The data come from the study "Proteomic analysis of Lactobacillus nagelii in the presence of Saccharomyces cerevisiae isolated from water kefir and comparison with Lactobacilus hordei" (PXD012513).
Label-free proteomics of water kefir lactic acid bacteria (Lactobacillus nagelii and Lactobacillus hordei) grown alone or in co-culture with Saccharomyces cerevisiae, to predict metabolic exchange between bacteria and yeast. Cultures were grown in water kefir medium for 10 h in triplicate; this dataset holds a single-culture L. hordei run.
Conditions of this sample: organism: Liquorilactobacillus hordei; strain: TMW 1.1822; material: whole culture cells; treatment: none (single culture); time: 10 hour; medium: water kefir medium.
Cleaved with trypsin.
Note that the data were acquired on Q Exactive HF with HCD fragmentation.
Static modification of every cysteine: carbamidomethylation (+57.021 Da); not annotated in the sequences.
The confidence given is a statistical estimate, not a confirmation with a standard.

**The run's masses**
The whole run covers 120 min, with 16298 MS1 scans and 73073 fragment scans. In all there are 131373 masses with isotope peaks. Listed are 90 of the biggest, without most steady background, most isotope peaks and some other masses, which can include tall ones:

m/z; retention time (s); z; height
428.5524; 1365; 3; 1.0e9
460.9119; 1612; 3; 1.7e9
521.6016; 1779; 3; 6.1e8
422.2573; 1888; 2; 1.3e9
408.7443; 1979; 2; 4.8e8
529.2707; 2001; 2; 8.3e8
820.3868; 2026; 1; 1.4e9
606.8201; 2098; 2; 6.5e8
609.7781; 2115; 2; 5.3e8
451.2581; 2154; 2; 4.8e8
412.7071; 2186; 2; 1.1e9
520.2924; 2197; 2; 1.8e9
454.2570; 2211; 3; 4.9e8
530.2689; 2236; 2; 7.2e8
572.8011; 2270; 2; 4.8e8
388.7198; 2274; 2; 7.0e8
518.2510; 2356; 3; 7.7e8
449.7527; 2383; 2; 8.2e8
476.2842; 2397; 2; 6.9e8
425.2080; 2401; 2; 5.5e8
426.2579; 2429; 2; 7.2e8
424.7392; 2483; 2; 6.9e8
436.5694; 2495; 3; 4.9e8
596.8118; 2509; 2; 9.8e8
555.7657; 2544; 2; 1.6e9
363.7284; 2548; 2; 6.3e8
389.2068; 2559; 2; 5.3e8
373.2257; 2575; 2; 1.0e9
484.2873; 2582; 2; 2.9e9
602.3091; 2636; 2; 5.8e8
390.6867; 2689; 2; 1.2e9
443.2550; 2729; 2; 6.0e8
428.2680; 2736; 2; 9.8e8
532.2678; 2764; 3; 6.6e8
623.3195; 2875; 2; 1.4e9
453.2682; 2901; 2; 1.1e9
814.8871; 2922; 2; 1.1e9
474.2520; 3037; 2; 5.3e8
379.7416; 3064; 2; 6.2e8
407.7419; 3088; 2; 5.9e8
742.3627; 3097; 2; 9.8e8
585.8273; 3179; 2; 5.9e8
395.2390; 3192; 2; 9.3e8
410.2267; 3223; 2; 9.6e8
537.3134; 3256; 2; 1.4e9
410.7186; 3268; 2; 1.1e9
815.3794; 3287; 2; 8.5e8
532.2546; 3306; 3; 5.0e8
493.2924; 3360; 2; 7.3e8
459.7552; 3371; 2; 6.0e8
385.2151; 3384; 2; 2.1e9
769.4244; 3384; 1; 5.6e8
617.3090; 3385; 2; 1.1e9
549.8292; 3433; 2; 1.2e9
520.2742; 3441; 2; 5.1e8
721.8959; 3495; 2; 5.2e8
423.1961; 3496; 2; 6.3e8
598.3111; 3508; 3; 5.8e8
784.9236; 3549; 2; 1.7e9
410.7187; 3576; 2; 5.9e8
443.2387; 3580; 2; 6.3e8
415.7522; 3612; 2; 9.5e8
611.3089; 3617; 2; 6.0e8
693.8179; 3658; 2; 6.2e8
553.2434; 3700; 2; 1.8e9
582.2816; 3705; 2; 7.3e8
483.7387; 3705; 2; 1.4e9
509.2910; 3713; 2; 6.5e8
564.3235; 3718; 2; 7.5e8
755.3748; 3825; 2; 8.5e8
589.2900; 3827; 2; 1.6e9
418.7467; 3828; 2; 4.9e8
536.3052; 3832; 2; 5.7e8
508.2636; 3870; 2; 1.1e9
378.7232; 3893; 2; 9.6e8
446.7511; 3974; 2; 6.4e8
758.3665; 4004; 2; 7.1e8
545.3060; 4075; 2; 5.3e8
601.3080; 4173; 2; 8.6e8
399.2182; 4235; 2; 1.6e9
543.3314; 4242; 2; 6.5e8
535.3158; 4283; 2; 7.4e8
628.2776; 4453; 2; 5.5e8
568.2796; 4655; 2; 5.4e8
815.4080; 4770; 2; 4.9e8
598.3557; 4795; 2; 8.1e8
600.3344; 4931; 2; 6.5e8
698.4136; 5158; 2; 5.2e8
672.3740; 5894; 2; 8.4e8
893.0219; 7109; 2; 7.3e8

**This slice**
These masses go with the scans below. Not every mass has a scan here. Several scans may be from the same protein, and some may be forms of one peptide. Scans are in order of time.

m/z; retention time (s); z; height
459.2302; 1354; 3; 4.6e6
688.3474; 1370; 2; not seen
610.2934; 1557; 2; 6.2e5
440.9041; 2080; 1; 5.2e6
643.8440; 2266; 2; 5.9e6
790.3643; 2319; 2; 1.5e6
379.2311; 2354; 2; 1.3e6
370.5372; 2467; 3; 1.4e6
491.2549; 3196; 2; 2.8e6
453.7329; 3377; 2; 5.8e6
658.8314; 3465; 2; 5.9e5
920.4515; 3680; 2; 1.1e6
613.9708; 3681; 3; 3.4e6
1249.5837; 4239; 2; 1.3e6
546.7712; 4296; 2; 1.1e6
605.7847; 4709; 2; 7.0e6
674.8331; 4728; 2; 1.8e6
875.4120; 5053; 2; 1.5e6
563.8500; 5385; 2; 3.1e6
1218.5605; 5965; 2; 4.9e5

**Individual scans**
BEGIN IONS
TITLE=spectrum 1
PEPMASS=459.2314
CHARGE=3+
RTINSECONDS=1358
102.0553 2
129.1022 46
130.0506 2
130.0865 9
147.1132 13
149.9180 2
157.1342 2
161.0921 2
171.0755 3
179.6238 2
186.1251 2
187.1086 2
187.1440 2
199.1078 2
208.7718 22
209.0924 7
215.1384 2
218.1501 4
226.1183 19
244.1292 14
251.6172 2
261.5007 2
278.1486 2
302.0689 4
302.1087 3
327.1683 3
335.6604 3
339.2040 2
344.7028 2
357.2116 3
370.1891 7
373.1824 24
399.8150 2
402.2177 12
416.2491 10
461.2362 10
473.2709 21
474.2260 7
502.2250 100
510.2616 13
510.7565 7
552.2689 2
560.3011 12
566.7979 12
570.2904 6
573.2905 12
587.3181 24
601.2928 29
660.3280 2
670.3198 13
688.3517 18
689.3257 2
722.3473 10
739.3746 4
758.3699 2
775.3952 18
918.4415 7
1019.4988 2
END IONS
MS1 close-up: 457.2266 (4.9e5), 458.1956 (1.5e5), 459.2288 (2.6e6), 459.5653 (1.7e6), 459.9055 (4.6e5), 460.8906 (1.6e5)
Assignments:
E immonium: 102.0553
y(1)-H2O: 129.1022
y(1)-NH3: 130.0865
y(1): 147.1132
VS internal: 187.1086
PT internal: 199.1078
y(2): 218.1501
b(4)²⁺: 251.6172
GPTA internal: 327.1683
b(6)-H2O²⁺: 335.6604
b(3): 373.1824
y(4): 416.2491
y(5): 473.2709
b(4): 502.2250
y(6)-NH3: 570.2904
y(6): 587.3181
b(5): 601.2928
b(6)-H2O: 670.3198
y(7): 688.3517
y(8)-NH3: 758.3699
y(8): 775.3952
Candidate: RTDEVSTNGPTAK, 99%

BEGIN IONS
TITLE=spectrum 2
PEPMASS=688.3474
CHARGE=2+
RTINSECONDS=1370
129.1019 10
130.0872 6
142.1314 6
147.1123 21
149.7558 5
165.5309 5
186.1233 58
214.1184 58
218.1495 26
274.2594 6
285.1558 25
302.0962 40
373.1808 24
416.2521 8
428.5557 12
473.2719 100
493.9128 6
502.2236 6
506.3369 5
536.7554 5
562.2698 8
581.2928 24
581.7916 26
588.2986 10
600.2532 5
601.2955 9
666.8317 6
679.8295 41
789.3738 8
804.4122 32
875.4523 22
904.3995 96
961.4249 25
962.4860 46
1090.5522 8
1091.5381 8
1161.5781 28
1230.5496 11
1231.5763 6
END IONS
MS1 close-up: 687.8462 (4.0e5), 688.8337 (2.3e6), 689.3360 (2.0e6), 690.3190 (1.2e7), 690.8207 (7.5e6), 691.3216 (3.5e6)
Same neutral mass as scan 1, in a different charge state and at about the same time. Recurring here: that scan's b(3), b(4), b(5), y(1), y(2), y(4) and y(5).
Assignments:
y(1)-H2O: 129.1019
y(1)-NH3: 130.0872
y(1): 147.1123
y(2): 218.1495
y(6)-H2O²⁺: 285.1558
b(3): 373.1808
y(4): 416.2521
y(5): 473.2719
b(4): 502.2236
b(5): 601.2955
prec-NH3²⁺: 679.8295
b(7): 789.3738
Candidate: RTDEVSTNGPTAK, 90%

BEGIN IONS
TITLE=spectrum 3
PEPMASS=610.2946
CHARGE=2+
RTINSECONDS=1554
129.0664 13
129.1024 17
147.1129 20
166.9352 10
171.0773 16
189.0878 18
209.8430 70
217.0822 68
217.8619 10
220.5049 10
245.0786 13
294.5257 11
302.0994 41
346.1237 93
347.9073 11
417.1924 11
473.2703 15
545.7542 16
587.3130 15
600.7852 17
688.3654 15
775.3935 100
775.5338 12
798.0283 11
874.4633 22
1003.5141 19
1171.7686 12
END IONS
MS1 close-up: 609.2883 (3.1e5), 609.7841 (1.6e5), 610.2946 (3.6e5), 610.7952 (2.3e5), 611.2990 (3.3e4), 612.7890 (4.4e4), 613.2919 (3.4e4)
Compared with scan 1, the neutral mass is about 156.10 Da lighter. Recurring here: scan 1's y(1), y(5), y(6), y(7) and y(8). Moved by the same mass: scan 1's b(3) to 217.0822 (b(2) here), b(4) to 346.1237 (b(3) here).
Assignments:
y(1)-H2O: 129.1024
y(1): 147.1129
a(2): 189.0878
b(2): 217.0822
DE internal: 245.0786
b(3): 346.1237
y(5): 473.2703
y(6): 587.3130
y(7): 688.3654
y(8): 775.3935
y(9): 874.4633
y(10): 1003.5141
Candidate: TDEVSTNGPTAK, 99%

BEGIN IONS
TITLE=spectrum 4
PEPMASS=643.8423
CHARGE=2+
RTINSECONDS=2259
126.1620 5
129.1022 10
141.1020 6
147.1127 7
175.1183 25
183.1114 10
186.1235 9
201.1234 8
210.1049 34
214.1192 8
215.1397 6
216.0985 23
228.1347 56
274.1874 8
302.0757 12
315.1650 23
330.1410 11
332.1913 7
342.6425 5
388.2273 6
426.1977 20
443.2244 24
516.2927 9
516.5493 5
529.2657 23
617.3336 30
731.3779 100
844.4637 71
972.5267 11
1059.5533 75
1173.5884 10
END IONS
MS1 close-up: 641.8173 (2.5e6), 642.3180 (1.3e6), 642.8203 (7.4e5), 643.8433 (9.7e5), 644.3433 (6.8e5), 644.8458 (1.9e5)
Assignments:
y(1): 175.1183
NV-CO internal: 186.1235
NV internal: 214.1192
SQ internal: 216.0985
b(2): 228.1347
y(2): 274.1874
b(3): 315.1650
NSQ internal: 330.1410
y(3): 388.2273
b(4)-NH3: 426.1977
b(4): 443.2244
y(4): 516.2927
y(5): 617.3336
y(6): 731.3779
y(7): 844.4637
y(8): 972.5267
y(9): 1059.5533
y(10): 1173.5884
Candidate: INSQINTQNVR, 99%

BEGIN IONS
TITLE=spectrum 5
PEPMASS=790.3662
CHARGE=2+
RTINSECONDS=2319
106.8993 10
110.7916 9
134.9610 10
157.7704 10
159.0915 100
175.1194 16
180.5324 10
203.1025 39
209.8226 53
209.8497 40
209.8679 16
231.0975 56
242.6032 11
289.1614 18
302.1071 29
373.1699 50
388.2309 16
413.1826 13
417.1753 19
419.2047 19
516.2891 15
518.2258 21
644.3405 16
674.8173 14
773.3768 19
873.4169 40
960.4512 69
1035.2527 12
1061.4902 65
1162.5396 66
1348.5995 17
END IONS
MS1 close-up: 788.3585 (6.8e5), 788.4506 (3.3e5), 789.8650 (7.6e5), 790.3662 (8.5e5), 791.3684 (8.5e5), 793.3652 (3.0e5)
Assignments:
W immonium: 159.0915
y(1): 175.1194
a(2): 203.1025
b(2): 231.0975
y(2): 289.1614
y(3): 388.2309
b(3): 417.1753
y(4): 516.2891
b(4): 518.2258
y(5): 644.3405
y(11)²⁺: 674.8173
y(7): 873.4169
y(8): 960.4512
y(9): 1061.4902
y(10): 1162.5396
Candidate: TEWTTSNDQQVNR via the M+1 peak, 99%

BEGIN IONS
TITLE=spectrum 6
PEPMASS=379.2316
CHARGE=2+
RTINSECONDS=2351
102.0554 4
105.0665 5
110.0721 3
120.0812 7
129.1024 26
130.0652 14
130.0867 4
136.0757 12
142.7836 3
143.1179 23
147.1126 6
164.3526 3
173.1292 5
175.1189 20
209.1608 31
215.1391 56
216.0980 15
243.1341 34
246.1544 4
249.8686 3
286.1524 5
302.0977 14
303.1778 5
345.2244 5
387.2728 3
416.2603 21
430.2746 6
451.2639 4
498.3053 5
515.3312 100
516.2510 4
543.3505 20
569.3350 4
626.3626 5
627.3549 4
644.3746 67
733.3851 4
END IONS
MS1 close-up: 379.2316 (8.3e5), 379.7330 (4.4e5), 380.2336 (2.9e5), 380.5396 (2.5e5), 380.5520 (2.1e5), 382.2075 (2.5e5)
Assignments:
a(1): 102.0554
y(1): 175.1189
a(2): 215.1391
b(2): 243.1341
y(3): 345.2244
y(4): 416.2603
y(5)-NH3: 498.3053
y(5): 515.3312
Candidate: [Acetyl]-SIVALGR, 98%

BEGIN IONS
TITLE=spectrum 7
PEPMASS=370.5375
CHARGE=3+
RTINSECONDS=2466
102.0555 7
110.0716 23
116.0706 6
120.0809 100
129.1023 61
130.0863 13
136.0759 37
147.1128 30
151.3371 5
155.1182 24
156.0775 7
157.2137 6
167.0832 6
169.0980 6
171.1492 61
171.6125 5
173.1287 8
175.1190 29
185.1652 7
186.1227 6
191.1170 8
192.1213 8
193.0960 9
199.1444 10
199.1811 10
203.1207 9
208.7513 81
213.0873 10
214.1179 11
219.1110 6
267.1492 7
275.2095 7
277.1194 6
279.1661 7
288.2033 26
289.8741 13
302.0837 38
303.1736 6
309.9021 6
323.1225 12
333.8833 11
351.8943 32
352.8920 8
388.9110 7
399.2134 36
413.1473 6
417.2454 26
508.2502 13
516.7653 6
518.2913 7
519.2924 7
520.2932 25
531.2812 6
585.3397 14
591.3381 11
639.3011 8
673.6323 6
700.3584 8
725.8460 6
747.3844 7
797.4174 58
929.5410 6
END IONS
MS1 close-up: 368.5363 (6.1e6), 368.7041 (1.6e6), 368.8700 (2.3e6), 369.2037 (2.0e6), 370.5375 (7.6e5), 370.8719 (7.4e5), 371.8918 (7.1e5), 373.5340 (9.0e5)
Assignments:
F immonium: 120.0809
y(1)-H2O: 129.1023
y(1)-NH3: 130.0863
Y immonium: 136.0759
y(1): 147.1128
a(2): 171.1492
b(2): 199.1444
y(2): 275.2095
y(6)²⁺: 399.2134
y(4): 585.3397
y(6): 797.4174
Candidate: VVNPDFYKK, 99%

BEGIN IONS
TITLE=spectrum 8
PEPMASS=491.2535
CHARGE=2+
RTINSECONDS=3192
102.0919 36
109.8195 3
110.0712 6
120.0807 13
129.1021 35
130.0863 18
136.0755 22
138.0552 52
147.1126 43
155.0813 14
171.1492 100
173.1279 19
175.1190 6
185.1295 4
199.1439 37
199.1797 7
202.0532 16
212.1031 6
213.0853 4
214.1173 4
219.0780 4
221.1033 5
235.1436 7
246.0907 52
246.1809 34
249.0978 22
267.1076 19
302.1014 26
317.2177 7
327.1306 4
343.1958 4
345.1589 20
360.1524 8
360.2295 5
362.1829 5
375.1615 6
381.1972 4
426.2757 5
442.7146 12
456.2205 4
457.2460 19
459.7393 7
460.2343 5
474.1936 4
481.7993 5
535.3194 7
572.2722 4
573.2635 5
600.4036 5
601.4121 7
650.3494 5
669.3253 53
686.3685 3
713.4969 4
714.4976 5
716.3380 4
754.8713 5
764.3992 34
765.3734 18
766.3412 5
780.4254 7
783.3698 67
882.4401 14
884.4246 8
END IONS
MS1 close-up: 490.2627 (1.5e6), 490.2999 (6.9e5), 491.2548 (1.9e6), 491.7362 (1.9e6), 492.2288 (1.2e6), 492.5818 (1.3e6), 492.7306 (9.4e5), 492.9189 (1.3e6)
Relative to scan 7, this peptide measures about 128.10 Da lighter. Shared peaks include scan 7's b(2) and y(1). Moved by the same mass: scan 7's y(4) to 457.2460 (y(3) here), y(6) to 669.3253 (y(5) here).
Assignments:
F immonium: 120.0807
y(1)-H2O: 129.1021
y(1)-NH3: 130.0863
Y immonium: 136.0755
y(1): 147.1126
a(2): 171.1492
b(2): 199.1439
NPD internal: 327.1306
y(3): 457.2460
y(4): 572.2722
y(5): 669.3253
y(6)-NH3: 766.3412
y(6): 783.3698
y(7): 882.4401
Candidate: VVNPDFYK, 99%

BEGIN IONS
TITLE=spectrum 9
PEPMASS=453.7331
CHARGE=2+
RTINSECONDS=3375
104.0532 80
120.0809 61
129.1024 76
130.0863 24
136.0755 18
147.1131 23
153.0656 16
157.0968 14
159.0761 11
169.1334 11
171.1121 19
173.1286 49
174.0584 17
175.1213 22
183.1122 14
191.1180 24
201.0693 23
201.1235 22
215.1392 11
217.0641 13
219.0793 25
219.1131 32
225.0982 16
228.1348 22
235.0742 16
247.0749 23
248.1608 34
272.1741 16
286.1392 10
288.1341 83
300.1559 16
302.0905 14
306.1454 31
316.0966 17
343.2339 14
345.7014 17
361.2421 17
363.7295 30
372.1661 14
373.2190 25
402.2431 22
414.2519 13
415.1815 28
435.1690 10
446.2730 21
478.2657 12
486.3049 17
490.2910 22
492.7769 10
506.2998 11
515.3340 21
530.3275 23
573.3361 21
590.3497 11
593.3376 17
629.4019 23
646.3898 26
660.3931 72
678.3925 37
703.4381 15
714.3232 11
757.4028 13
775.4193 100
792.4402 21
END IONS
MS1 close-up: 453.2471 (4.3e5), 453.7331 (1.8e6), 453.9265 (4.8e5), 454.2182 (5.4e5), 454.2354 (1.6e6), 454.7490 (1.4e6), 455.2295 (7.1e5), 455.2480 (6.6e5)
Assignments:
M immonium: 104.0532
y(1)-H2O: 129.1024
y(1)-NH3: 130.0863
y(1): 147.1131
a(2): 219.0793
b(2): 247.0749
y(2): 248.1608
DGL internal: 286.1392
GLE internal: 300.1559
y(3)-H2O: 343.2339
y(3): 361.2421
DGLE internal: 415.1815
y(4): 490.2910
y(6): 660.3931
y(7)-H2O: 757.4028
y(7): 775.4193
Candidate: MDGLEITK, 99%

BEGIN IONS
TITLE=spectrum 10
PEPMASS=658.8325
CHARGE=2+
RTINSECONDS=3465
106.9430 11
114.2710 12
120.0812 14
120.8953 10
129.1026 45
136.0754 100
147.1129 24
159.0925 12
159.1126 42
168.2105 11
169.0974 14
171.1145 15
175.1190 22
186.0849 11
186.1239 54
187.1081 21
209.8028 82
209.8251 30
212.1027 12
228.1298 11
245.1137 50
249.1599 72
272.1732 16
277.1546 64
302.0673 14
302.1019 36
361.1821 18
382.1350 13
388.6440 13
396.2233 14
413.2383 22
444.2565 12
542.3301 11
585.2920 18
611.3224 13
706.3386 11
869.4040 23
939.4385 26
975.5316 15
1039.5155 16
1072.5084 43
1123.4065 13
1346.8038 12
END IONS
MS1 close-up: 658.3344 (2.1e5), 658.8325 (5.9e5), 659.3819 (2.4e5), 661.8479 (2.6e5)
Assignments: -
Candidate: no peptide assigned

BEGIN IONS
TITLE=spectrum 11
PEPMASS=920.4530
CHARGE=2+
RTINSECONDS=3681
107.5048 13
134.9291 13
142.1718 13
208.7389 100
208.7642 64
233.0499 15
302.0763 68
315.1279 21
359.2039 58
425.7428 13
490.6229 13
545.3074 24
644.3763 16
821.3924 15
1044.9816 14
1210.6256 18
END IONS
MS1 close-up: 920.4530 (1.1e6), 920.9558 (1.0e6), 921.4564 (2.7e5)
Assignments:
b(3): 315.1279
y(3): 359.2039
y(5): 545.3074
y(6): 644.3763
y(11): 1210.6256
Candidate: GEQIAMDNSHIVSVPSR, 90%

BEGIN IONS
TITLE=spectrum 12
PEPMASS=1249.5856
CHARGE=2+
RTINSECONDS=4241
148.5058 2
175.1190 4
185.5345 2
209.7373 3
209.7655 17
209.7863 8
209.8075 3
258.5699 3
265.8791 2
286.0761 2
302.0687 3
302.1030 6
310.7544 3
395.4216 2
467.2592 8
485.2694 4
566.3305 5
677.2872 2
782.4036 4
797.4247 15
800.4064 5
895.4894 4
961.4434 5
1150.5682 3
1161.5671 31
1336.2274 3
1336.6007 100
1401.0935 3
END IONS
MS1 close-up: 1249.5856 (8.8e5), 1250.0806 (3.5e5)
Assignments: -
Candidate: no peptide assigned

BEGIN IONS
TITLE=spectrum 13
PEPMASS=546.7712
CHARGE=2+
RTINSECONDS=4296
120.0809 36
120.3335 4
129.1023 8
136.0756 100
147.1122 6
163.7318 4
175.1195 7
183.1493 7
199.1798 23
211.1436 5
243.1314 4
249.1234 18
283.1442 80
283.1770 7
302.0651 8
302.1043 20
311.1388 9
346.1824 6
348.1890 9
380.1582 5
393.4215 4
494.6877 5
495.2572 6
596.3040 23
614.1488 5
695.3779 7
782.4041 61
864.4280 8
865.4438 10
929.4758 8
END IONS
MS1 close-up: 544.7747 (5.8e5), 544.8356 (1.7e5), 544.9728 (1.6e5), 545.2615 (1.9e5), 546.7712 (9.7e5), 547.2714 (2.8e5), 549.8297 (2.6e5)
Assignments:
F immonium: 120.0809
y(1)-H2O: 129.1023
Y immonium: 136.0756
y(1): 147.1122
TF internal: 249.1234
a(2): 283.1442
b(2): 311.1388
y(3): 348.1890
b(3)-H2O: 380.1582
y(4): 495.2572
y(5): 596.3040
y(6): 695.3779
y(7): 782.4041
y(8): 929.4758
Candidate: YFSVTFNSK, 99%

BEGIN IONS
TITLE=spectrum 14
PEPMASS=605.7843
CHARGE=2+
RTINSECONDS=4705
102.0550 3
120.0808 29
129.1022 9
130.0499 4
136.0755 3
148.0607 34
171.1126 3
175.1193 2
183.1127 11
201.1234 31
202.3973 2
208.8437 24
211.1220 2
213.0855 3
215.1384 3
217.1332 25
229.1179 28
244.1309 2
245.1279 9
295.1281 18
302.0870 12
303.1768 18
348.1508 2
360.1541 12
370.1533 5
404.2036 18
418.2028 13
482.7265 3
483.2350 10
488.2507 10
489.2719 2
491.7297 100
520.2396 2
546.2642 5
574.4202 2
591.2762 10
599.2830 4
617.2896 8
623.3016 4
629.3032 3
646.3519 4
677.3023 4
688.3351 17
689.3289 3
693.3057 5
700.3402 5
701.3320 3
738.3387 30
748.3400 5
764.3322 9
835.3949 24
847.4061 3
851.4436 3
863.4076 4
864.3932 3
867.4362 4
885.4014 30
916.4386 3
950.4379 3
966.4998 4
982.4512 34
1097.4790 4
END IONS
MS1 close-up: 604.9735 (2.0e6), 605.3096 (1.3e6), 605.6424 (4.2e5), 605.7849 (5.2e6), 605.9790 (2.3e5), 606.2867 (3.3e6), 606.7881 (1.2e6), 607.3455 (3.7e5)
Assignments:
E immonium: 102.0550
F immonium: 120.0808
y(1)-H2O: 130.0499
y(1): 148.0607
a(2): 201.1234
DP internal: 213.0855
PF-CO internal: 217.1332
b(2): 229.1179
DK internal: 244.1309
PF internal: 245.1279
y(2): 295.1281
y(3)-H2O: 348.1508
DPF internal: 360.1541
y(8)-H2O²⁺: 482.7265
PFDK internal: 488.2507
y(8)²⁺: 491.7297
FDKE internal: 520.2396
PFDKE internal: 617.2896
y(5): 623.3016
PFDKEA internal: 688.3351
y(6): 738.3387
y(7): 885.4014
b(8): 916.4386
y(8): 982.4512
y(9): 1097.4790
Candidate: IDPFDKEAFE, 99%

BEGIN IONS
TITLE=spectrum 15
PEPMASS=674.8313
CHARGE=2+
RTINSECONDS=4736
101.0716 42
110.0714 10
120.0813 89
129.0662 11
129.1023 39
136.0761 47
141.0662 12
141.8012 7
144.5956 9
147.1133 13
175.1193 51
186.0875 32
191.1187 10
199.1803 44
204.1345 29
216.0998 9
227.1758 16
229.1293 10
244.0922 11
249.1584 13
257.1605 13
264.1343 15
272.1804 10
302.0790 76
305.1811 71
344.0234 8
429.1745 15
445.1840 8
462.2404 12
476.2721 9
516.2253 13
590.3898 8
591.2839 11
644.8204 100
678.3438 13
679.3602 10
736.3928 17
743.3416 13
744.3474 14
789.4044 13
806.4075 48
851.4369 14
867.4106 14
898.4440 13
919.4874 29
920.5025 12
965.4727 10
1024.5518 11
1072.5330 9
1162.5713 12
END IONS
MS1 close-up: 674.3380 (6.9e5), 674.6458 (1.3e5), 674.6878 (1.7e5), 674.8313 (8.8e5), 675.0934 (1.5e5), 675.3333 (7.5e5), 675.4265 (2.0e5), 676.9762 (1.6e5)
Assignments:
Q immonium: 101.0716
y(1)-H2O: 129.1023
y(1): 147.1133
b(2): 186.0875
y(2): 204.1345
y(3): 305.1811
b(4): 429.1745
y(6): 678.3438
y(7): 806.4075
y(8): 919.4874
y(10): 1162.5713
Candidate: ANNELQEMITGK via the M+1 peak, 99%

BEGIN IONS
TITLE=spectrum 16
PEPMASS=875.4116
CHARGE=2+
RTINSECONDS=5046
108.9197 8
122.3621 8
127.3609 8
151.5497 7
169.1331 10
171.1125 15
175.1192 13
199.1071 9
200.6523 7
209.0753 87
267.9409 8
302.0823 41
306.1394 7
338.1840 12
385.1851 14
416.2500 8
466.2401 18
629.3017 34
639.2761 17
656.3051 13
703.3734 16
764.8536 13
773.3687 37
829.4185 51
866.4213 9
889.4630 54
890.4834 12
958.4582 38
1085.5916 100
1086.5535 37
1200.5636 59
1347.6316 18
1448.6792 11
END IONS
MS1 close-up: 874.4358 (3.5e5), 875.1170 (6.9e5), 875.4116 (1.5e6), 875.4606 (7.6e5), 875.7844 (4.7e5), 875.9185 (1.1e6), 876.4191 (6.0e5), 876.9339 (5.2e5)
Assignments:
PT-CO internal: 171.1125
y(1): 175.1192
PT internal: 199.1071
y(2): 338.1840
b(4)-H2O: 385.1851
y(3): 466.2401
y(4): 629.3017
y(12)-NH3²⁺: 764.8536
y(12)²⁺: 773.3687
y(6): 829.4185
y(7): 958.4582
y(9): 1200.5636
y(10): 1347.6316
y(11): 1448.6792
Candidate: FGPTFNQESLYQYR, 99%

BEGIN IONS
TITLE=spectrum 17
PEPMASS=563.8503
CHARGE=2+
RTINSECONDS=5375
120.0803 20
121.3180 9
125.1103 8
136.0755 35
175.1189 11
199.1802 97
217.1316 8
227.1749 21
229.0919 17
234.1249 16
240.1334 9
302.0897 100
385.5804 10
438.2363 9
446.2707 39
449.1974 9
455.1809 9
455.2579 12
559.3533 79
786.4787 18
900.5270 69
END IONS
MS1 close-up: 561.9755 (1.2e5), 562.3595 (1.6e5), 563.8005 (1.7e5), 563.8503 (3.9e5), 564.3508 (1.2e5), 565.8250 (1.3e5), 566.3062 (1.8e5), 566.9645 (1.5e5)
Assignments:
y(1): 175.1189
a(2): 199.1802
b(2): 227.1749
NN internal: 229.0919
b(4)-NH3: 438.2363
y(4): 446.2707
b(4): 455.2579
y(5): 559.3533
y(7): 786.4787
y(8): 900.5270
Candidate: LINNLISLAR, 99%

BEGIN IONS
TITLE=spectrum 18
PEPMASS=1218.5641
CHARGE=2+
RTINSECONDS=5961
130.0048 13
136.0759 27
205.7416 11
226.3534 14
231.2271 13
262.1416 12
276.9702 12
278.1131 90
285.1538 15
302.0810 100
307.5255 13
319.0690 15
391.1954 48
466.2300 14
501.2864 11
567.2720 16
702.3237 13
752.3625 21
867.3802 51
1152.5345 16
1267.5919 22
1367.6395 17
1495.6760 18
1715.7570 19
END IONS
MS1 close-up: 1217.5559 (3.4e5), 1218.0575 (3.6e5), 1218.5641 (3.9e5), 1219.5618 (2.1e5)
Assignments:
Y immonium: 136.0759
y(2): 262.1416
b(2): 278.1131
b(3): 391.1954
y(4): 466.2300
y(5): 567.2720
y(7): 752.3625
y(8): 867.3802
y(11): 1152.5345
y(12): 1267.5919
y(14): 1495.6760
y(16): 1715.7570
Candidate: YNLEQAGYEVDTALDGQTGFDK via the M+2 peak, 98%

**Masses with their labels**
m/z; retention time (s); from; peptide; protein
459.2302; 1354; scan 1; RTDEVSTNGPTAK; DNA-binding response regulator (A0A3S6QN20)
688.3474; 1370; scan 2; RTDEVSTNGPTAK; DNA-binding response regulator (A0A3S6QN20)
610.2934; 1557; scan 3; TDEVSTNGPTAK; DNA-binding response regulator (A0A3S6QN20)
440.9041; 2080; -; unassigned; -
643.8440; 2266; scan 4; INSQINTQNVR; histidine kinase (A0A3S6QQQ2)
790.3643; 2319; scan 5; TEWTTSNDQQVNR via the M+1 peak; histidine kinase (A0A3S6QQQ2)
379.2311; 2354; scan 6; [Acetyl]-SIVALGR; Cytochrome ubiquinol oxidase subunit I (A0A3Q8CAI1)
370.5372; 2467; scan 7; VVNPDFYKK; Cytochrome ubiquinol oxidase subunit I (A0A3Q8CAI1)
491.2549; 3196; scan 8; VVNPDFYK; Cytochrome ubiquinol oxidase subunit I (A0A3Q8CAI1)
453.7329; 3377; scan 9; MDGLEITK; DNA-binding response regulator (A0A3S6QN20)
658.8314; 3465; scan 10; unassigned; -
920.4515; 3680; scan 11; GEQIAMDNSHIVSVPSR; histidine kinase (A0A3S6QQQ2)
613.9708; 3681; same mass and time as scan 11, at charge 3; GEQIAMDNSHIVSVPSR; histidine kinase (A0A3S6QQQ2)
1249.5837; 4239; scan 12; unassigned; -
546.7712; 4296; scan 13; YFSVTFNSK; histidine kinase (A0A3S6QQQ2)
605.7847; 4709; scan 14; IDPFDKEAFE; Cytochrome ubiquinol oxidase subunit I (A0A3Q8CAI1)
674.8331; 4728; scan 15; ANNELQEMITGK via the M+1 peak; histidine kinase (A0A3S6QQQ2)
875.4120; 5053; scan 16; FGPTFNQESLYQYR; histidine kinase (A0A3S6QQQ2)
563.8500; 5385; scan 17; LINNLISLAR; histidine kinase (A0A3S6QQQ2)
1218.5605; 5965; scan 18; YNLEQAGYEVDTALDGQTGFDK via the M+2 peak; DNA-binding response regulator (A0A3S6QN20)

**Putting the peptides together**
- Scans 1, 2, 3, 9 and 18: 4 peptides of DNA-binding response regulator (BSQ49_03050, A0A3S6QN20, Liquorilactobacillus hordei). These scans cover residues 19-40, 58-65 and 119-131 of its 243 residues.
- Scans 4, 5, 11, 13, 15, 16 and 17: 7 peptides of histidine kinase (BSQ49_09400, A0A3S6QQQ2, Liquorilactobacillus hordei). These scans cover residues 54-64, 67-106, 217-241 and 245-254 of its 415 residues.
- Scans 6, 7, 8 and 14: 4 peptides of Cytochrome ubiquinol oxidase subunit I (BSQ49_11275, A0A3Q8CAI1, Liquorilactobacillus hordei). These scans cover residues 2-8, 209-217 and 463-472 of its 472 residues.